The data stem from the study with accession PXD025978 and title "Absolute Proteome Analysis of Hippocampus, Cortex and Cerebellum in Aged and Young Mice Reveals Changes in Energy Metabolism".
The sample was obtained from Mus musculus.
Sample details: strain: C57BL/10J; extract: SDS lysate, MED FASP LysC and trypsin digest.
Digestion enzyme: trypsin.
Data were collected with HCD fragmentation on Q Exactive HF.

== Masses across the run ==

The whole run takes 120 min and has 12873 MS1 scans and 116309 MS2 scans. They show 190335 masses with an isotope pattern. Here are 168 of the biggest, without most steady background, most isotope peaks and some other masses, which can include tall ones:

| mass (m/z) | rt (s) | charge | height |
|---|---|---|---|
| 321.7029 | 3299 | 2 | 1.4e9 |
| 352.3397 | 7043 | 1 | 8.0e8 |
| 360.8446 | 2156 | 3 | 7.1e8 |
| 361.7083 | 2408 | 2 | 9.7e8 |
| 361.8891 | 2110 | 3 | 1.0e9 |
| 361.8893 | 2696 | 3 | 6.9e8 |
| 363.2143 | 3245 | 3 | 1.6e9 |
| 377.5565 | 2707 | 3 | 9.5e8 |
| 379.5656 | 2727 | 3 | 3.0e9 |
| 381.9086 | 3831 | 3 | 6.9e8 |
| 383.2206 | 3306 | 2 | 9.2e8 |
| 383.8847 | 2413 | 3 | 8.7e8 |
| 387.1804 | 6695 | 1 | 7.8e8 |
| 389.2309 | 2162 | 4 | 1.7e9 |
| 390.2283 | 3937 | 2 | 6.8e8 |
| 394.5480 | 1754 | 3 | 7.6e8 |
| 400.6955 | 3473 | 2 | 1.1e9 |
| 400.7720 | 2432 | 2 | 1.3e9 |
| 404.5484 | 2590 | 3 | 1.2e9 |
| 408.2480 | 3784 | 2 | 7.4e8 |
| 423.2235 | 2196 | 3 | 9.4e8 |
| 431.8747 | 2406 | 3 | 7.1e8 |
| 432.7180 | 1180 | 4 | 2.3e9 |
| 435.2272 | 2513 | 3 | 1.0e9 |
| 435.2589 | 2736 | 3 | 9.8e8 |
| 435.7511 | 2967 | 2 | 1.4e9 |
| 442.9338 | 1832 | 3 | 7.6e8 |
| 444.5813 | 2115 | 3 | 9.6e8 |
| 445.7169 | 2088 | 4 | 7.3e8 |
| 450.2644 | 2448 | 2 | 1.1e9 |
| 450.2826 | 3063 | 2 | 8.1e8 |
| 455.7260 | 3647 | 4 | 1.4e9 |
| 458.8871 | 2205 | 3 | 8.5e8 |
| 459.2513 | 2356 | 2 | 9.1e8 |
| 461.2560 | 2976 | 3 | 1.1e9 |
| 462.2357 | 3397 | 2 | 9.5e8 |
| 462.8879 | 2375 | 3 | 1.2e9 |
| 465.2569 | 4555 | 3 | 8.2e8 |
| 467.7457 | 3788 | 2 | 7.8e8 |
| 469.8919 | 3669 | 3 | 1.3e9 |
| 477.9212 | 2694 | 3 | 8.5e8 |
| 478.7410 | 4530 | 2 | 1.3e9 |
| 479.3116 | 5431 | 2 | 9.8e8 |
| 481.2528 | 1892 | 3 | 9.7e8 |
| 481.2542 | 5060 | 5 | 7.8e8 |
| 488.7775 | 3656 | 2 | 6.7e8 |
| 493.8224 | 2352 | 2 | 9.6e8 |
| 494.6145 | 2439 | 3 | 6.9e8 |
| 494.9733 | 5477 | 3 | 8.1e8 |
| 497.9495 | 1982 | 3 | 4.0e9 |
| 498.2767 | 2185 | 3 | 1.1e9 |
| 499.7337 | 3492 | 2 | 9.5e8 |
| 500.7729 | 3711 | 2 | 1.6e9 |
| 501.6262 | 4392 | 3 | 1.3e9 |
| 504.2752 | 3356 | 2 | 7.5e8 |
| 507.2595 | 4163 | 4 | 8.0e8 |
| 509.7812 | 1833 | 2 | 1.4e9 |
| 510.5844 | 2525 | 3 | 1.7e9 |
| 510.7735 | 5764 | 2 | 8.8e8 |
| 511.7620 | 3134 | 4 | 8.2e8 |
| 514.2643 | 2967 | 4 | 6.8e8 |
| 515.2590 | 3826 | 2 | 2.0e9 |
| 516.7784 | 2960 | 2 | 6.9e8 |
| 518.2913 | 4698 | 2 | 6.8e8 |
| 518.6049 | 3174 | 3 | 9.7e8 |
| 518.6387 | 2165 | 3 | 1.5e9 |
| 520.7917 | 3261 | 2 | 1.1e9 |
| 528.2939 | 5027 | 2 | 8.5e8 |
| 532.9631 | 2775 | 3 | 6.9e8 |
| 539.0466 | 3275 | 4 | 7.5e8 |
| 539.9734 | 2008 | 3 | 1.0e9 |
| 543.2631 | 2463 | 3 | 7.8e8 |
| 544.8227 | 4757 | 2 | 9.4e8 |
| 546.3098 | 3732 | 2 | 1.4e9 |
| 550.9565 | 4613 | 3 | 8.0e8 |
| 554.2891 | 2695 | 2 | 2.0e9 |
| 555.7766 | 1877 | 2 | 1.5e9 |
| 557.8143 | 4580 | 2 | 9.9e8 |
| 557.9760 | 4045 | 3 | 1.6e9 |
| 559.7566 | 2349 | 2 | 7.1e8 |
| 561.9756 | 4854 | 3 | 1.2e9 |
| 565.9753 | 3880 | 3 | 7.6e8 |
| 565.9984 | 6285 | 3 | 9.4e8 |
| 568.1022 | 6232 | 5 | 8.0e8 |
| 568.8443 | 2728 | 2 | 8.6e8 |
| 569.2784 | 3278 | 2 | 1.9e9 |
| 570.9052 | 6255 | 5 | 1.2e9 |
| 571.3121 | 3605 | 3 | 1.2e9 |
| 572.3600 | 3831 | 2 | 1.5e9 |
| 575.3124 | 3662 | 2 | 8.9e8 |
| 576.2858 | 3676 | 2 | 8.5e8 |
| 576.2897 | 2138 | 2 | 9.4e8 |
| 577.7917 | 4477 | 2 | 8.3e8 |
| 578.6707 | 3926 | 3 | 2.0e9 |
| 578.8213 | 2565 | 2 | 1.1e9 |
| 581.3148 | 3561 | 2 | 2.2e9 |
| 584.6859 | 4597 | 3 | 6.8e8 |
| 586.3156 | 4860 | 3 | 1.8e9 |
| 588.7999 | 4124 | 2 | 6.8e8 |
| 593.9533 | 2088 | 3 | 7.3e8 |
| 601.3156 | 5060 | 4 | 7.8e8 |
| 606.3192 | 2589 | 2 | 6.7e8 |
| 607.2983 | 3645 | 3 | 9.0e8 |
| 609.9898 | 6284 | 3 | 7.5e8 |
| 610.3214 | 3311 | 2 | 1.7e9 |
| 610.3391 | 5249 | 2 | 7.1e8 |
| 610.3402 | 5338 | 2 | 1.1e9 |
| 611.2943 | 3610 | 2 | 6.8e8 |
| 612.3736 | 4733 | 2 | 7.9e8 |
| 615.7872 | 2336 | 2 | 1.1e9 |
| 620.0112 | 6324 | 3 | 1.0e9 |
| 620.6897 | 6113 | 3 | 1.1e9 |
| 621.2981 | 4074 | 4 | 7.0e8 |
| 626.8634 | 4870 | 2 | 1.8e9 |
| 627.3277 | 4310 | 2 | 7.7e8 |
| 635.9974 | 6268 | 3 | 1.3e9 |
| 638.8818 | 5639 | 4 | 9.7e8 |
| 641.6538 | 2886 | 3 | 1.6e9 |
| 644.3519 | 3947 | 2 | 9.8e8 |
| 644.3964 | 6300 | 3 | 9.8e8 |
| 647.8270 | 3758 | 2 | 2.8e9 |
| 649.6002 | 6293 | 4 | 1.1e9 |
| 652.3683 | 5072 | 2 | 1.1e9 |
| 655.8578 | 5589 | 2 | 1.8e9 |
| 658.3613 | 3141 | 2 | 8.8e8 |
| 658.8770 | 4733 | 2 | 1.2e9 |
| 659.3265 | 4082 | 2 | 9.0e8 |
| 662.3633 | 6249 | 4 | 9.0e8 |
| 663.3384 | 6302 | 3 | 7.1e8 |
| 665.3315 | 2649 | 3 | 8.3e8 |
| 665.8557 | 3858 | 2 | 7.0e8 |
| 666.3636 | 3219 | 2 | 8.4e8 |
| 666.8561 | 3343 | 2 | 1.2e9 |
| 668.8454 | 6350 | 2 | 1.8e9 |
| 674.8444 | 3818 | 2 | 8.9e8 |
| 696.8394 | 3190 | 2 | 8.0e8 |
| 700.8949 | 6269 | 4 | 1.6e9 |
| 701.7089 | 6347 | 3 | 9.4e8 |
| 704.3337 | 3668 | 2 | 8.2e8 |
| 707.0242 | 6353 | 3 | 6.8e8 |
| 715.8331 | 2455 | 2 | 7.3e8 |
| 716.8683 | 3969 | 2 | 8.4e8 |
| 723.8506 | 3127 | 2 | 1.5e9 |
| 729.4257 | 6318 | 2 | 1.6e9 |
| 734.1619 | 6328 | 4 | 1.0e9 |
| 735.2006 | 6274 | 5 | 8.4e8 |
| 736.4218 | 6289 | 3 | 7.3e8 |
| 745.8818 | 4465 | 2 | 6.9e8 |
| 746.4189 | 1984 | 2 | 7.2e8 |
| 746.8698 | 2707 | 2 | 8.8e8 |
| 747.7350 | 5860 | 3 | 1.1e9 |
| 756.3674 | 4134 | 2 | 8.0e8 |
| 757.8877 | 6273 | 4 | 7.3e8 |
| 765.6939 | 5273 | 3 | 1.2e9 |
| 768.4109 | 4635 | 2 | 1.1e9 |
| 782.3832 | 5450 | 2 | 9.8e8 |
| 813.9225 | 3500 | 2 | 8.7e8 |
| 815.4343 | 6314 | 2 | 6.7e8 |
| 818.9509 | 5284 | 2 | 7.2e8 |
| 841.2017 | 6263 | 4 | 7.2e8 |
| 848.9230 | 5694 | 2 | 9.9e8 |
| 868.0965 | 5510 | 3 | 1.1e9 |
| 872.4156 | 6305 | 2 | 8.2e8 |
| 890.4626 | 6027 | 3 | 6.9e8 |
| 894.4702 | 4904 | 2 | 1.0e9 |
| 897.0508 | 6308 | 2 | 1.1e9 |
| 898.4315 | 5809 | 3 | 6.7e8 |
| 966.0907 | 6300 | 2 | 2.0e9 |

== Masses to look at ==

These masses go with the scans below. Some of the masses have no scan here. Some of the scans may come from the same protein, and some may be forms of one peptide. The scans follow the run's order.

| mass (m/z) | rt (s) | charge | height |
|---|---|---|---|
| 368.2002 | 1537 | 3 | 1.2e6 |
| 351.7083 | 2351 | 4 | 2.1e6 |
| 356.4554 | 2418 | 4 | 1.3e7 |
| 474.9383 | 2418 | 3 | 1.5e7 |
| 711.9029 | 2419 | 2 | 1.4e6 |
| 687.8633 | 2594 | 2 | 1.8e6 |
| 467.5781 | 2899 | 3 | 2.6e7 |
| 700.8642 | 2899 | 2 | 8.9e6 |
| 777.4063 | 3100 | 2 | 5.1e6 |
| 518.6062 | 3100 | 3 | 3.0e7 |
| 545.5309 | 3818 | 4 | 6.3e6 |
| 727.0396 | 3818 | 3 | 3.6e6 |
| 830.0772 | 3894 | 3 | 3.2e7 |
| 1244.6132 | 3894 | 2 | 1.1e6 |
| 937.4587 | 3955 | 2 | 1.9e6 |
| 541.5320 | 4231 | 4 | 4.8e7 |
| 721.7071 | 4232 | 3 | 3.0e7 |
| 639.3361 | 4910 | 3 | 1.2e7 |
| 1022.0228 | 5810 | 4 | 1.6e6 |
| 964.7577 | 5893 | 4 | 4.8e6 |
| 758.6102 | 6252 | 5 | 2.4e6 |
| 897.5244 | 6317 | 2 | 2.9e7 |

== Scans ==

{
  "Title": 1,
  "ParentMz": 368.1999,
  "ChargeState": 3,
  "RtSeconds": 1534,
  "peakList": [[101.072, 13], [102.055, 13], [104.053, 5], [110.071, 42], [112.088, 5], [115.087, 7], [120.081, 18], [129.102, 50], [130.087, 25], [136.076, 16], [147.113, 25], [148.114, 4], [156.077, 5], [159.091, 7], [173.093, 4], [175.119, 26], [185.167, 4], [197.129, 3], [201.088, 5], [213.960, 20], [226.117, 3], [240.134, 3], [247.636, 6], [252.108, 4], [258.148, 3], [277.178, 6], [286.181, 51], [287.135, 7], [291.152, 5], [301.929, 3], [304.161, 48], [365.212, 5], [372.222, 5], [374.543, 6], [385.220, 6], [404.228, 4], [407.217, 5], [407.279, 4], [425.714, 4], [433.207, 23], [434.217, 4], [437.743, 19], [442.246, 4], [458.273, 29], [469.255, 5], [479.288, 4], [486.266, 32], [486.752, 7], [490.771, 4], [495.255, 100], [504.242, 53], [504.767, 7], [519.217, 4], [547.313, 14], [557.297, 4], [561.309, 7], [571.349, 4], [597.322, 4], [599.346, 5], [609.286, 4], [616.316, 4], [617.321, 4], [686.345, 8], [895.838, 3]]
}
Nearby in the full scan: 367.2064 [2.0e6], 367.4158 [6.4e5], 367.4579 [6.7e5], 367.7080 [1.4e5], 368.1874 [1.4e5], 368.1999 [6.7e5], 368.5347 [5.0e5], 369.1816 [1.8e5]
Identified fragments: 102.055 immonium E; 112.088 immonium R-NH3; 175.119 y1; 287.135 y2-NH3; 304.161 y2; 385.220 b3; 433.207 y3; 437.743 y7++; 458.273 a4; 486.266 b4; 495.255 y8++; 504.242 y4; 599.346 b5; 617.321 y5
ID: LDRTIAEER
Certainty: confident

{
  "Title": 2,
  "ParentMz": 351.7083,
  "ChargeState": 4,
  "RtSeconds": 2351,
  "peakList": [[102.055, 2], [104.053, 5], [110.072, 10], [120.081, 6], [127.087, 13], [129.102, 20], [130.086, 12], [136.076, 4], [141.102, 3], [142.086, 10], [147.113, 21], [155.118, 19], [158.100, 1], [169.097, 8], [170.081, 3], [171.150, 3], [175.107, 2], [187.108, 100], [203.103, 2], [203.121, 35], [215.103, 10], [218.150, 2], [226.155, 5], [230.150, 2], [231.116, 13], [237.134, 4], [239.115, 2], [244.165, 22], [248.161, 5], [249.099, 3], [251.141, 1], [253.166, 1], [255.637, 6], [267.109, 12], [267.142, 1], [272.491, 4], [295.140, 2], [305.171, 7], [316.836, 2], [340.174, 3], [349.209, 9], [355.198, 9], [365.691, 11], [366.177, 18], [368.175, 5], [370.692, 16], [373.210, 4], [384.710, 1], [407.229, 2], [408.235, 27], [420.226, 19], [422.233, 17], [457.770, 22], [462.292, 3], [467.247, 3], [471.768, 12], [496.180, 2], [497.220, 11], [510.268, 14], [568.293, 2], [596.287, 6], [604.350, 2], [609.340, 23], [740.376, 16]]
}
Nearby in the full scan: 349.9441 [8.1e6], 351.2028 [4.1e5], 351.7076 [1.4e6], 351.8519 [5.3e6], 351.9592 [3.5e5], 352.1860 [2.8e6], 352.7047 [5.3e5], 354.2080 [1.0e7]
Identified fragments: 129.102 y1-H2O; 130.086 y1-NH3; 147.113 y1; 175.107 y3++; 230.150 y2-H2O; 248.161 y2; 349.209 y3; 365.691 b6++; 422.233 b7++; 462.292 y4; 471.768 b8++
ID: GWRRSSLVITTK
Certainty: probable
Likely also present: DVVMVHEPK, 3+, precursor 351.85. Ions: 215.103 b2; 244.165 y2; 373.210 y3; 510.268 y4; 609.340 y5; 740.376 y6

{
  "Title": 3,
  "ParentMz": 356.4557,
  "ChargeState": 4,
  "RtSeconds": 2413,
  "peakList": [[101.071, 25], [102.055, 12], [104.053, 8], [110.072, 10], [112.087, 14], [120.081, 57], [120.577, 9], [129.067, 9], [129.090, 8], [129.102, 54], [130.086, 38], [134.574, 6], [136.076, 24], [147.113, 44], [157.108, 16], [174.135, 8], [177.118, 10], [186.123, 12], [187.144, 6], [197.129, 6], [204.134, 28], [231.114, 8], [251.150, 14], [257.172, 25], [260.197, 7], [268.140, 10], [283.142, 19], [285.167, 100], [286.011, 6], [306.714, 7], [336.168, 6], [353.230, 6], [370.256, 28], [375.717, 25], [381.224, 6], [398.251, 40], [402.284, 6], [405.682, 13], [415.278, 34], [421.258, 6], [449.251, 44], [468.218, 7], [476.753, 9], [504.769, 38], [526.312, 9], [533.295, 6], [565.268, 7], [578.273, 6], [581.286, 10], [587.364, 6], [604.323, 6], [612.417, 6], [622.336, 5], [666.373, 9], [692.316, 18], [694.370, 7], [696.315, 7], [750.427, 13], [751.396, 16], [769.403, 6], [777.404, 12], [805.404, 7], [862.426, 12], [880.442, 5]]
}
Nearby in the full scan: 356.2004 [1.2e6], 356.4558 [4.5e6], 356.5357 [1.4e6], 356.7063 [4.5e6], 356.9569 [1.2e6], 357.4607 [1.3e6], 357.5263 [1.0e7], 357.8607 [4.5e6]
Identified fragments: 101.071 immonium Q; 112.087 immonium R-NH3; 120.081 immonium F; 129.102 y1-H2O; 130.086 y1-NH3; 134.574 b2-NH3++; 136.076 immonium Y; 147.113 y1; 186.123 y2-H2O; 204.134 y2; 257.172 a2; 268.140 b2-NH3; 285.167 b2; 370.256 a3; 375.717 y6++; 381.224 b3-NH3; 398.251 b3; 449.251 y7++; 504.769 y8-NH3++; 526.312 b4; 581.286 internal FYRN; 587.364 y5; 750.427 y6
ID: RQLQFYRNLGK
Certainty: confident

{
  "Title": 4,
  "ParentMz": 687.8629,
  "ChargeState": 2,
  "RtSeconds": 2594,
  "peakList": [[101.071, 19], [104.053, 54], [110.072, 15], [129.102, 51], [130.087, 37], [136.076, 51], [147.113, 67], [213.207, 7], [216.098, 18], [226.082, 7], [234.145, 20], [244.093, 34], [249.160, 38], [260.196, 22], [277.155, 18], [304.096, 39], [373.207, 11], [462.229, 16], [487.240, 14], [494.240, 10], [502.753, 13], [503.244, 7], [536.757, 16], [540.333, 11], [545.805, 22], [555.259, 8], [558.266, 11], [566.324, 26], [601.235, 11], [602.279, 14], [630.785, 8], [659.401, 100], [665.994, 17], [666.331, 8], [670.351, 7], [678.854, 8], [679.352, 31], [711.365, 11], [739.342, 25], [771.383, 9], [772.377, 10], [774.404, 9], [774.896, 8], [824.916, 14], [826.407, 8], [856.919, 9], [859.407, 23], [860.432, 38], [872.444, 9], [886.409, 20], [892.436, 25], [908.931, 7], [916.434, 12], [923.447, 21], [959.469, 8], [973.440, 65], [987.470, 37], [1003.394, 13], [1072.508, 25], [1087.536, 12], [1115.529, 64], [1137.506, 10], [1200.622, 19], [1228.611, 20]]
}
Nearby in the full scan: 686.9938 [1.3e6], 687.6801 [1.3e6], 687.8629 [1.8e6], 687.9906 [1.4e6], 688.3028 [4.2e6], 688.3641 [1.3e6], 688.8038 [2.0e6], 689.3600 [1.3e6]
Identified fragments: 101.071 immonium Q; 104.053 immonium M; 129.102 y1-H2O; 130.087 y1-NH3; 147.113 y1; 216.098 a2; 226.082 b2-H2O; 244.093 b2; 260.196 y2; 494.240 b9++; 503.244 internal RQMS; 558.266 b10++; 566.324 y10++; 678.854 parent-H2O++; 679.352 parent-NH3++; 772.377 b6; 859.407 b7; 916.434 b8; 959.469 a9; 987.470 b9; 1087.536 a10; 1115.529 b10; 1200.622 a11; 1228.611 b11
ID: NEIRQMSGAQIK
Certainty: confident

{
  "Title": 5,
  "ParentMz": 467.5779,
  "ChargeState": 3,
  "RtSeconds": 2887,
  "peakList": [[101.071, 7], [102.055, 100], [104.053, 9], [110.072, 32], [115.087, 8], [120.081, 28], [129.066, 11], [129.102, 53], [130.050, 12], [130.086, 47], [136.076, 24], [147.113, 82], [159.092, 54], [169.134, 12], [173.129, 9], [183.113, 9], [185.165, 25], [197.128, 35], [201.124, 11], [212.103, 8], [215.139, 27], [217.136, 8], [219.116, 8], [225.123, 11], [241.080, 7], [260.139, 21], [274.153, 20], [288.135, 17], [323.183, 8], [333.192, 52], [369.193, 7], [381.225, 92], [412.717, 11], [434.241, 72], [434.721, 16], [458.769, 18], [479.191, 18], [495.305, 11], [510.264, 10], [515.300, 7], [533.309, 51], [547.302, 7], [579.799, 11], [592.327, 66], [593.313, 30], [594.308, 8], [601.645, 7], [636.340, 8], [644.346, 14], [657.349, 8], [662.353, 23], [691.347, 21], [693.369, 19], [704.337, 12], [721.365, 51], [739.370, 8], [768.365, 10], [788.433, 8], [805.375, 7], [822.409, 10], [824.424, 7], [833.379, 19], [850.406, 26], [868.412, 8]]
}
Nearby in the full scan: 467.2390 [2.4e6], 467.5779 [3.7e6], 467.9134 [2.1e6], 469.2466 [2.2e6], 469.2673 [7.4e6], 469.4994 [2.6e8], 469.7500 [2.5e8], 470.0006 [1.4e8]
Identified fragments: 102.055 a1; 129.102 y1-H2O; 130.086 y1-NH3; 147.113 y1; 159.092 immonium W; 173.129 internal VT-CO; 183.113 internal VT-H2O; 201.124 internal VT; 212.103 internal PN; 215.139 a2; 225.123 b2-H2O; 260.139 internal TW-CO; 288.135 internal TW; 333.192 y2; 381.225 b3-H2O; 434.241 y3; 515.300 y4-H2O; 533.309 y4; 579.799 y9++; 636.340 y10++; 644.346 y5-H2O; 662.353 y5; 721.365 b6-H2O; 739.370 b6; 850.406 b7-H2O; 868.412 b7
ID: ELRPNEEVTWK
Certainty: confident

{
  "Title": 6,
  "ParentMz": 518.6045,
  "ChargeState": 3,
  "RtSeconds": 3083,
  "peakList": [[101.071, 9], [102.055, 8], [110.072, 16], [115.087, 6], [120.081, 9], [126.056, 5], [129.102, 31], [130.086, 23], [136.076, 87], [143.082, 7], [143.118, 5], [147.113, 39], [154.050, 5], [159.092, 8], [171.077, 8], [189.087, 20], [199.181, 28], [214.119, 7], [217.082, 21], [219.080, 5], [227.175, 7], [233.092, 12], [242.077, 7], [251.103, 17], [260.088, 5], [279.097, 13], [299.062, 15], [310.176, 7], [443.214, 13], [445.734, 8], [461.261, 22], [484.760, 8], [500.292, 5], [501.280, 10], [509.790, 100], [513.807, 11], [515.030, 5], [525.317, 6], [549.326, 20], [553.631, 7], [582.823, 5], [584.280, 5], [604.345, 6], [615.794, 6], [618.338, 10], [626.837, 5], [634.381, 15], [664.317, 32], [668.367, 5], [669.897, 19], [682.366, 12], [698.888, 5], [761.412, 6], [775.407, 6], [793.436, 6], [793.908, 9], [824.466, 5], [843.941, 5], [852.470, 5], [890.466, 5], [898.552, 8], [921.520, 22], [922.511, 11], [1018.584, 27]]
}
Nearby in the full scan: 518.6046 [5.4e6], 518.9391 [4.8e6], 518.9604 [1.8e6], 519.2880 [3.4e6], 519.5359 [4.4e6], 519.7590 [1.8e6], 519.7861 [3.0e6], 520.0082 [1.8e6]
Identified fragments: 129.102 y1-H2O; 130.086 y1-NH3; 136.076 immonium Y; 147.113 y1; 242.077 internal DSG-H2O; 251.103 a2; 260.088 internal DSG; 279.097 b2; 461.261 y8++; 501.280 y9-NH3++; 509.790 y9++; 824.466 y7; 921.520 y8; 1018.584 y9
ID: YDSGIPPYSRASLK
Certainty: probable

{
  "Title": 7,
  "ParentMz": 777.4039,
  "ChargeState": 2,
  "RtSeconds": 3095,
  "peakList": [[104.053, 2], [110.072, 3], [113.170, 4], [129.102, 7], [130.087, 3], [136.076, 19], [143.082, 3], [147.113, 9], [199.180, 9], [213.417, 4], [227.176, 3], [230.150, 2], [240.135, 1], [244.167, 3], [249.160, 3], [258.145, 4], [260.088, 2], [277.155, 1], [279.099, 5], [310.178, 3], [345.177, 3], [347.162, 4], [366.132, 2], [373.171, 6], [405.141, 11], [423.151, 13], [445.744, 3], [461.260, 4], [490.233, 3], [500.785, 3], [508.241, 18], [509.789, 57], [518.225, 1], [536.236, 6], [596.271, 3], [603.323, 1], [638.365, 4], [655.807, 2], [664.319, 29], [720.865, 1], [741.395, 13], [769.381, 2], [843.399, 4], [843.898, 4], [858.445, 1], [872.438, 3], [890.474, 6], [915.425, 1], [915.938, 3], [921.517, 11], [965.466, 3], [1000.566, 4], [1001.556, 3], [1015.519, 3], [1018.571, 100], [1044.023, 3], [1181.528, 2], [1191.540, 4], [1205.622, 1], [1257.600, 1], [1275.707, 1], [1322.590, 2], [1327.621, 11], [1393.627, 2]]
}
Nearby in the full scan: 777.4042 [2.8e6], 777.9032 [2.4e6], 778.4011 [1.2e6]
Same neutral mass as scan 6, at another charge and at about the same time. Recurring here: that scan's b2, y1, y8, y8++, y9 and y9++.
Identified fragments: 129.102 y1-H2O; 130.087 y1-NH3; 136.076 immonium Y; 147.113 y1; 240.135 internal SGI-H2O; 258.145 internal SGI; 260.088 internal DSG; 279.099 b2; 366.132 b3; 373.171 internal DSGI; 405.141 b4-H2O; 423.151 b4; 461.260 y8++; 500.785 y9-H2O++; 508.241 a5; 509.789 y9++; 518.225 b5-H2O; 536.236 b5; 638.365 y12++; 921.517 y8; 1000.566 y9-H2O; 1018.571 y9; 1275.707 y12
ID: YDSGIPPYSRASLK
Certainty: probable

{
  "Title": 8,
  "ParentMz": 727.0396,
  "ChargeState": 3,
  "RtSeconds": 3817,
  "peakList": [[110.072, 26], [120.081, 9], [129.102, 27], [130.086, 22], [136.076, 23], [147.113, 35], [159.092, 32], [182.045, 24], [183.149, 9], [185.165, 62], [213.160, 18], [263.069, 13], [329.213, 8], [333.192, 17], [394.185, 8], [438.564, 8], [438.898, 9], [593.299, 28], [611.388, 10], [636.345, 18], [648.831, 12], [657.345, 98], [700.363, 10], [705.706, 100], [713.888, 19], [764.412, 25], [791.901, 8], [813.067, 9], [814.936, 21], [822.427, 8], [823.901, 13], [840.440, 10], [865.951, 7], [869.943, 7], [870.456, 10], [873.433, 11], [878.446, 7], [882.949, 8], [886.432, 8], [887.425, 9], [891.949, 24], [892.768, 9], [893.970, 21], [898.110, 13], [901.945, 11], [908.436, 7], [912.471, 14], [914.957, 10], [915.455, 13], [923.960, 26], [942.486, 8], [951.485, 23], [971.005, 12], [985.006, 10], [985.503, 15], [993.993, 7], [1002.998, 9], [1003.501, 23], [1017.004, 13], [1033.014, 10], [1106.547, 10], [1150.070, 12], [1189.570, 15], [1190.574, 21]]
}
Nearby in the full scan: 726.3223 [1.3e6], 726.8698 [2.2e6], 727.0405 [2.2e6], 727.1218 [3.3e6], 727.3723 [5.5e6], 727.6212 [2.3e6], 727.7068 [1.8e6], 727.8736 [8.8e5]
Compared with scan 5, this peptide measures about 778.39 Da heavier. Recurring here: scan 5's y1, y2 and y10++.
Identified fragments: 120.081 immonium F; 129.102 y1-H2O; 130.086 y1-NH3; 147.113 y1; 159.092 immonium W; 333.192 y2; 636.345 y10++; 705.706 parent-CH4SO+++; 823.901 b13++; 873.433 b14++; 887.425 y7-H2O; 908.436 b7; 914.957 b15-H2O++; 915.455 b15-NH3++; 923.960 b15++; 1003.501 b8-H2O; 1017.004 b16++
ID: SM(ox)LFQRELRPNEEVTWK
Certainty: probable

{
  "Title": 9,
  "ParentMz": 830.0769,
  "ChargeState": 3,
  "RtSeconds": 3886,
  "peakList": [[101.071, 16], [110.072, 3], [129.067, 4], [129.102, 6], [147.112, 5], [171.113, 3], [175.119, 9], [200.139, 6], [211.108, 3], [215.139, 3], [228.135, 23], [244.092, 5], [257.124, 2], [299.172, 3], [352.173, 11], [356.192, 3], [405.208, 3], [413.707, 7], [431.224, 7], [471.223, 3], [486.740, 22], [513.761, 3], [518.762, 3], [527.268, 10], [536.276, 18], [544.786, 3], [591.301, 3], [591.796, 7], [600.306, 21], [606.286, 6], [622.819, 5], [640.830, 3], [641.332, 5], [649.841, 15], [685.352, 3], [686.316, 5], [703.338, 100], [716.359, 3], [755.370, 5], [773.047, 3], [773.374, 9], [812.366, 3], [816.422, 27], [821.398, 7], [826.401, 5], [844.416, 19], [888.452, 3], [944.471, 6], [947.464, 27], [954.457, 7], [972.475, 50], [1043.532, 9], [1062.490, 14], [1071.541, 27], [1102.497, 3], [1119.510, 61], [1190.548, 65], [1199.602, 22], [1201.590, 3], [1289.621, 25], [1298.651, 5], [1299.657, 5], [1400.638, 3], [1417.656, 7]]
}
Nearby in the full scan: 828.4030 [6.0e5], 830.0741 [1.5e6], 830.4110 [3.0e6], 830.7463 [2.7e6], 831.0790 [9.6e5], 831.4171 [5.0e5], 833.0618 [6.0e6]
Identified fragments: 101.071 immonium Q; 129.067 internal GA; 171.113 internal VA; 175.119 y1; 200.139 internal QV-CO; 215.139 a2; 228.135 internal QV; 244.092 internal AGD; 257.124 internal GAQ; 299.172 internal AQV; 352.173 y6++; 356.192 internal QVQ; 405.208 y3; 413.707 b8-H2O++; 486.740 b9++; 527.268 b10-H2O++; 536.276 b10++; 591.301 b11-H2O++; 591.796 b11-NH3++; 600.306 b11++; 606.286 y5; 640.830 b12-H2O++; 641.332 b12-NH3++; 649.841 b12++; 685.352 b13++; 686.316 y6-NH3; 703.338 y6; 716.359 b6; 755.370 b7-H2O; 773.374 b7; 816.422 y7; 826.401 b8-H2O; 844.416 b8; 947.464 y8; 954.457 b9-H2O; 972.475 b9; 1062.490 y9; 1071.541 b10; 1119.510 y10; 1190.548 y11; 1199.602 b11; 1289.621 y12; 1400.638 y13-NH3
ID: EIRESTGAQVQVAGDMLPNSTER
Certainty: confident

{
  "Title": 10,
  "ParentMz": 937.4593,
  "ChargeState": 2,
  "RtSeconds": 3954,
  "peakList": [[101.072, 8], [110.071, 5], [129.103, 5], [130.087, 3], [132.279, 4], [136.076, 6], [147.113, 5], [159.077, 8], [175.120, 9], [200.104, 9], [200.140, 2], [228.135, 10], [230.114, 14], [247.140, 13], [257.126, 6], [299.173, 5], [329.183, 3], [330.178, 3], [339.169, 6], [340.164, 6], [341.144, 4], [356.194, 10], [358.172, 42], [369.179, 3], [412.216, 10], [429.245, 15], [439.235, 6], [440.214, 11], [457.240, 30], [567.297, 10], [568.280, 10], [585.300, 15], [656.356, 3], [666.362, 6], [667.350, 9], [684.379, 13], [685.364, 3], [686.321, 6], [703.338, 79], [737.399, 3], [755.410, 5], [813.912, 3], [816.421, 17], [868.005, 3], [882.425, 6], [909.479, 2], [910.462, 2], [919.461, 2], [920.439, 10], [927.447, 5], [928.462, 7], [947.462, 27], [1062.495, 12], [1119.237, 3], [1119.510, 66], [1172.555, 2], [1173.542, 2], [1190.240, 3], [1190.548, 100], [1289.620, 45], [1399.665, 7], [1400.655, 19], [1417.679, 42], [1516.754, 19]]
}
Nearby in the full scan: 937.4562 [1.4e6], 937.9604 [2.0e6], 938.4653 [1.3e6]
Relative to scan 9, the neutral mass is about 614.30 Da lighter. Recurring here: that scan's y1, y6, y7, y8, y9, y10, y11 and y12. Shifted by that mass: scan 9's b8 to 230.114 (b3 here), b9 to 358.172 (b4 here), b10 to 457.240 (b5 here), b11 to 585.300 (b6 here).
Identified fragments: 101.072 immonium Q; 159.077 b2; 175.120 y1; 200.104 internal AQ; 200.140 internal QV-CO; 228.135 internal QV; 230.114 b3; 257.126 internal GAQ; 299.173 internal AQV; 330.178 a4; 340.164 b4-H2O; 341.144 b4-NH3; 356.194 internal QVQ; 358.172 b4; 429.245 a5; 439.235 b5-H2O; 440.214 b5-NH3; 457.240 b5; 568.280 b6-NH3; 585.300 b6; 666.362 b7-H2O; 667.350 b7-NH3; 703.338 y6; 737.399 b8-H2O; 755.410 b8; 816.421 y7; 927.447 b10; 928.462 parent-H2O++; 947.462 y8; 1062.495 y9; 1119.510 y10; 1190.548 y11; 1289.620 y12; 1399.665 y13-H2O; 1400.655 y13-NH3; 1417.679 y13; 1516.754 y14
ID: TGAQVQVAGDMLPNSTER
Certainty: confident

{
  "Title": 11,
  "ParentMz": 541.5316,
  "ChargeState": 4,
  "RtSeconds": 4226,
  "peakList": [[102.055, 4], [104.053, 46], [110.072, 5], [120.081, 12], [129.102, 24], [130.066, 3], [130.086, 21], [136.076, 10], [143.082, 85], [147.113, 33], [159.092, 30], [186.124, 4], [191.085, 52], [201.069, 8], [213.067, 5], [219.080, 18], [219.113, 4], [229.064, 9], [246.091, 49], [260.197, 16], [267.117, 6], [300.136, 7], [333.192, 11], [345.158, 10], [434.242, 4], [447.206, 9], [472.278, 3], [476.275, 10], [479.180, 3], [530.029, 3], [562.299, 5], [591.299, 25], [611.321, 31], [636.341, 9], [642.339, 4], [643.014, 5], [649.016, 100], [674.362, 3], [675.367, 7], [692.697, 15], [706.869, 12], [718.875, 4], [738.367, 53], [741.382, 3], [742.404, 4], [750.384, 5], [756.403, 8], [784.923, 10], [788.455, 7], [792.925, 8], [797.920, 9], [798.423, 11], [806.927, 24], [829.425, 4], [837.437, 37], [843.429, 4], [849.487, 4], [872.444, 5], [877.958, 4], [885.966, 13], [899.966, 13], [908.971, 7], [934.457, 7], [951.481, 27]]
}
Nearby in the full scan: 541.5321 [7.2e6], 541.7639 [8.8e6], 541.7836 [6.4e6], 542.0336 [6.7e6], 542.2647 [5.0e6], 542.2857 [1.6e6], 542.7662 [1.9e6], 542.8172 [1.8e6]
Compared with scan 8, the neutral mass is about 16.00 Da lighter. Shared peaks include scan 8's y1, y2 and y10++.
Identified fragments: 102.055 immonium E; 104.053 immonium M; 120.081 immonium F; 129.102 y1-H2O; 130.086 y1-NH3; 147.113 y1; 159.092 immonium W; 191.085 a2; 201.069 b2-H2O; 219.080 b2; 333.192 y2; 434.242 y3; 562.299 y13+++; 611.321 y14+++; 636.341 y10++; 649.016 y15+++; 692.697 y16+++
ID: SMLFQRELRPNEEVTWK
Certainty: confident

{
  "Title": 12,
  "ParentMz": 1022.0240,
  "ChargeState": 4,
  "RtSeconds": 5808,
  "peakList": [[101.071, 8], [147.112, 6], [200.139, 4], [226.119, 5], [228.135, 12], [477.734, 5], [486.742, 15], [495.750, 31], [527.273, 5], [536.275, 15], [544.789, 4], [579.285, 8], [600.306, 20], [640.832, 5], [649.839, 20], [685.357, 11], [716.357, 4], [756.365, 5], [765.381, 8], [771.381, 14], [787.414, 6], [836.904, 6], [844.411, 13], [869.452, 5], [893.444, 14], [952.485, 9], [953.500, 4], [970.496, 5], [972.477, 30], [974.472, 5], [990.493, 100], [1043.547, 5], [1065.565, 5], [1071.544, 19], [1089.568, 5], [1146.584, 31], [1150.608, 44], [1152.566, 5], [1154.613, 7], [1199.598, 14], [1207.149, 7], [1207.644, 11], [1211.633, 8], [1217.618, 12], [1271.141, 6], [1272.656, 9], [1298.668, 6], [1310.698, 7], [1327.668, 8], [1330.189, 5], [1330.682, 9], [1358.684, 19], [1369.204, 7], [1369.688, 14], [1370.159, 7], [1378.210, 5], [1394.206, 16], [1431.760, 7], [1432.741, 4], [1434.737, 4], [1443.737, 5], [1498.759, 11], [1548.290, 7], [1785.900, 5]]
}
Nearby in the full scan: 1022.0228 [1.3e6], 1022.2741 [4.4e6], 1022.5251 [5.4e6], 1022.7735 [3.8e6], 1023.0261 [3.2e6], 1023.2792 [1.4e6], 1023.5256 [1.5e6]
Against scan 9, the neutral mass is about 1596.86 Da heavier. The peaks in common include that scan's b9, b9++, b10, b10++, b11, b11++, b12++ and b13++. Shifted by that mass, divided by the ion's charge: that scan's y6++ to 1150.608 (y22++ here).
Identified fragments: 101.071 immonium Q; 147.112 y1; 200.139 internal QV-CO; 226.119 internal PQ; 228.135 internal QV; 477.734 b9-H2O++; 486.742 b9++; 495.750 y9++; 527.273 b10-H2O++; 536.275 b10++; 579.285 y5; 600.306 b11++; 640.832 b12-H2O++; 649.839 b12++; 685.357 b13++; 716.357 b6; 756.365 b7-NH3; 765.381 y7; 771.381 b15++; 836.904 b16++; 844.411 b8; 893.444 y8; 972.477 b9; 990.493 y9; 1043.547 a10; 1071.544 b10; 1089.568 y10; 1146.584 y11; 1150.608 y22++; 1199.598 b11; 1207.149 y23++; 1207.644 y23++ iso1; 1217.618 y12; 1271.141 b24++; 1272.656 y24++; 1298.668 b12; 1327.668 b25++; 1330.189 y25++; 1330.682 y25++ iso1; 1358.684 y26++; 1369.204 b26-H2O++; 1369.688 b13; 1378.210 b26++; 1394.206 y27++; 1431.760 y14; 1434.737 b27++; 1443.737 y28++; 1498.759 b29++; 1548.290 b30++; 1785.900 b17
ID: EIRESTGAQVQVAGDMLPNSTERAITIAGVPQSVTECVK
Certainty: confident

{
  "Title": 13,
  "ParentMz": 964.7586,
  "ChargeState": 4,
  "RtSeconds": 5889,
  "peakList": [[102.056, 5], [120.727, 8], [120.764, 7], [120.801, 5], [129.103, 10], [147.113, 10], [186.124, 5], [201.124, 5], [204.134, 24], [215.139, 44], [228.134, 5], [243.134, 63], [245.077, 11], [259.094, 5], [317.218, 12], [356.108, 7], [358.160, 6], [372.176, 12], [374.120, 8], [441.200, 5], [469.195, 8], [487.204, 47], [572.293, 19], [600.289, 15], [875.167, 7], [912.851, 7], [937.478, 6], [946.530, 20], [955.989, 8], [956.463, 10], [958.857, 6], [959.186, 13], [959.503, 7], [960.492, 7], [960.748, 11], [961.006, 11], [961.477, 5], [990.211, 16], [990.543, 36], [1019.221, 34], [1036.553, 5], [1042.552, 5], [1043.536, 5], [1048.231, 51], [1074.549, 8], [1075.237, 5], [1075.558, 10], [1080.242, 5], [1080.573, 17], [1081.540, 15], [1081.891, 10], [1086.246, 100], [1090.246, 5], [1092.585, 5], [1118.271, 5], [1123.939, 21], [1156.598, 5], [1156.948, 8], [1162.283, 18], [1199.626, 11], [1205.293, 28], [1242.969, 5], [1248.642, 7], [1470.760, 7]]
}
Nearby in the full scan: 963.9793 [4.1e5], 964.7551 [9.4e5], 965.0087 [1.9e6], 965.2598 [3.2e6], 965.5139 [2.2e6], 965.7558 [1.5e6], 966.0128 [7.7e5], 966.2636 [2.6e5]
Identified fragments: 102.056 immonium E; 129.103 y1-H2O; 147.113 y1; 186.124 y2-H2O; 201.124 internal VT; 204.134 y2; 215.139 a2; 228.134 internal IN; 243.134 b2; 245.077 internal ED; 259.094 internal EE; 317.218 y3; 356.108 internal EED-H2O; 358.160 internal EDI; 372.176 b3; 374.120 internal EED; 469.195 b4-H2O; 487.204 b4; 572.293 a5; 600.289 b5; 912.851 y27+++; 946.530 y28+++; 959.503 y10-H2O; 990.211 y29+++; 990.543 y29+++ iso1; 1019.221 y30+++; 1048.231 y31+++; 1086.246 y32+++; 1123.939 y33+++; 1156.598 y12-NH3; 1162.283 y34+++; 1205.293 y35+++
ID: LEEDINSSMTNSTAASRPPVTLRLVVPATQCGSLIGK
Certainty: probable

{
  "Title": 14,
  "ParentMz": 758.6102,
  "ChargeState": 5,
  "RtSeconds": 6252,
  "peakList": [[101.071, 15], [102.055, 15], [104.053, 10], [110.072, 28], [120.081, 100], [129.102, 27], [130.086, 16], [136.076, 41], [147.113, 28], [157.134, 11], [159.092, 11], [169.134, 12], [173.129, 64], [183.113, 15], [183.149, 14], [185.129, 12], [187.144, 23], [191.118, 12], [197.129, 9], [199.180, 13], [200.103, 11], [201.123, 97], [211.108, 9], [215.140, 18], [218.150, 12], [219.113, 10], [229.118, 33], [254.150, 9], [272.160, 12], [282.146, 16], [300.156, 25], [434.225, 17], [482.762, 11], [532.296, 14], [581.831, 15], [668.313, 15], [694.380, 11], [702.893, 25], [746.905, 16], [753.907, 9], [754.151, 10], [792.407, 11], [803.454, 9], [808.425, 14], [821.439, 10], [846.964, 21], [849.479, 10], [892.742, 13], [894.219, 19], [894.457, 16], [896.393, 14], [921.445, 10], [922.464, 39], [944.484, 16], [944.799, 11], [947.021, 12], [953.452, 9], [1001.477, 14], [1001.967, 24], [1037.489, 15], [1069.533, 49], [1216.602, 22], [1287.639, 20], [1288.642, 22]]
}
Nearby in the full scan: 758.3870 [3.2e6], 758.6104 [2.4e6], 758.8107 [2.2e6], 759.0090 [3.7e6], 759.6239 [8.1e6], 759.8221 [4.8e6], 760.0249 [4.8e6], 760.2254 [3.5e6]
Identified fragments: 101.071 immonium Q; 102.055 immonium E; 129.102 y1-H2O; 130.086 y1-NH3; 136.076 immonium Y; 147.113 y1; 157.134 a2; 185.129 b2; 282.146 b3-NH3; 746.905 y13++; 803.454 y14++; 846.964 y15++; 947.021 y17++
ID: IANPVEGSSGRQVTITGSAASISLAQYLINARLSSEK
Certainty: possible

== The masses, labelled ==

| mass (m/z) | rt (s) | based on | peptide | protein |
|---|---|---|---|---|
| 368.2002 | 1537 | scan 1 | LDRTIAEER | Rasa1 |
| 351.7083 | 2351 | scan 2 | GWRRSSLVITTK | Kcnab2 (or a close relative) |
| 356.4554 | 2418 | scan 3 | RQLQFYRNLGK | Kcnab2 |
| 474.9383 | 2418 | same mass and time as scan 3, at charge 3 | RQLQFYRNLGK | Kcnab2 |
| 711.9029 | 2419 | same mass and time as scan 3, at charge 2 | RQLQFYRNLGK | Kcnab2 |
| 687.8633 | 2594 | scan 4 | NEIRQMSGAQIK | Pcbp1 (or a close relative) |
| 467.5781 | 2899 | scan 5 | ELRPNEEVTWK | Ndufb1 |
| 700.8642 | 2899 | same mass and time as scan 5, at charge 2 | ELRPNEEVTWK | Ndufb1 |
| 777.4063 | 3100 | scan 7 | YDSGIPPYSRASLK | Kcnab2 |
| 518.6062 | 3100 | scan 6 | YDSGIPPYSRASLK | Kcnab2 |
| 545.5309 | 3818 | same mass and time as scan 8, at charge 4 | SM(ox)LFQRELRPNEEVTWK | Ndufb1 |
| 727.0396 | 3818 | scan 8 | SM(ox)LFQRELRPNEEVTWK | Ndufb1 |
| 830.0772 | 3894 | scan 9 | EIRESTGAQVQVAGDMLPNSTER | Pcbp1 (or a close relative) |
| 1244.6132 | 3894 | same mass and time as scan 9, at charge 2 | EIRESTGAQVQVAGDMLPNSTER | Pcbp1 (or a close relative) |
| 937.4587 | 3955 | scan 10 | TGAQVQVAGDMLPNSTER | Pcbp1 (or a close relative) |
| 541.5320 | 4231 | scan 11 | SMLFQRELRPNEEVTWK | Ndufb1 |
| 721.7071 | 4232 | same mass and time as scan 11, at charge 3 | SMLFQRELRPNEEVTWK | Ndufb1 |
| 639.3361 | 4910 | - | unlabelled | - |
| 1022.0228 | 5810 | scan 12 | EIRESTGAQVQVAGDMLPNSTERAITIAGVPQSVTECVK | Pcbp1 |
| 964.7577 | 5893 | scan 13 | LEEDINSSMTNSTAASRPPVTLRLVVPATQCGSLIGK | Pcbp1 |
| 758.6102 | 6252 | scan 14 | IANPVEGSSGRQVTITGSAASISLAQYLINARLSSEK (uncertain) | Pcbp1, if the peptide is right |
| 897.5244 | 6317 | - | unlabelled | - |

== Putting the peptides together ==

- Scans 2, 3, 6 and 7: 3 peptides of Voltage-gated potassium channel subunit beta-2 (Kcnab2, P62482). These scans cover residues 34-44, 107-118 and 255-268 of its 367 residues. 1 of the peptides could also come from a close relative.
- Scans 4, 9, 10, 12 and 13: 5 peptides of Poly(rC)-binding protein 1 (Pcbp1, P60335). These scans cover residues 79-115, 122-160 and 303-314 of its 356 residues. 3 of the peptides could also come from a close relative. Scan 14 may belong here too.
- Scans 5, 8 and 11: 2 peptides of NADH dehydrogenase [ubiquinone] 1 beta subcomplex subunit 1 (Ndufb1, P0DN34). These scans cover residues 41-57 of its 57 residues.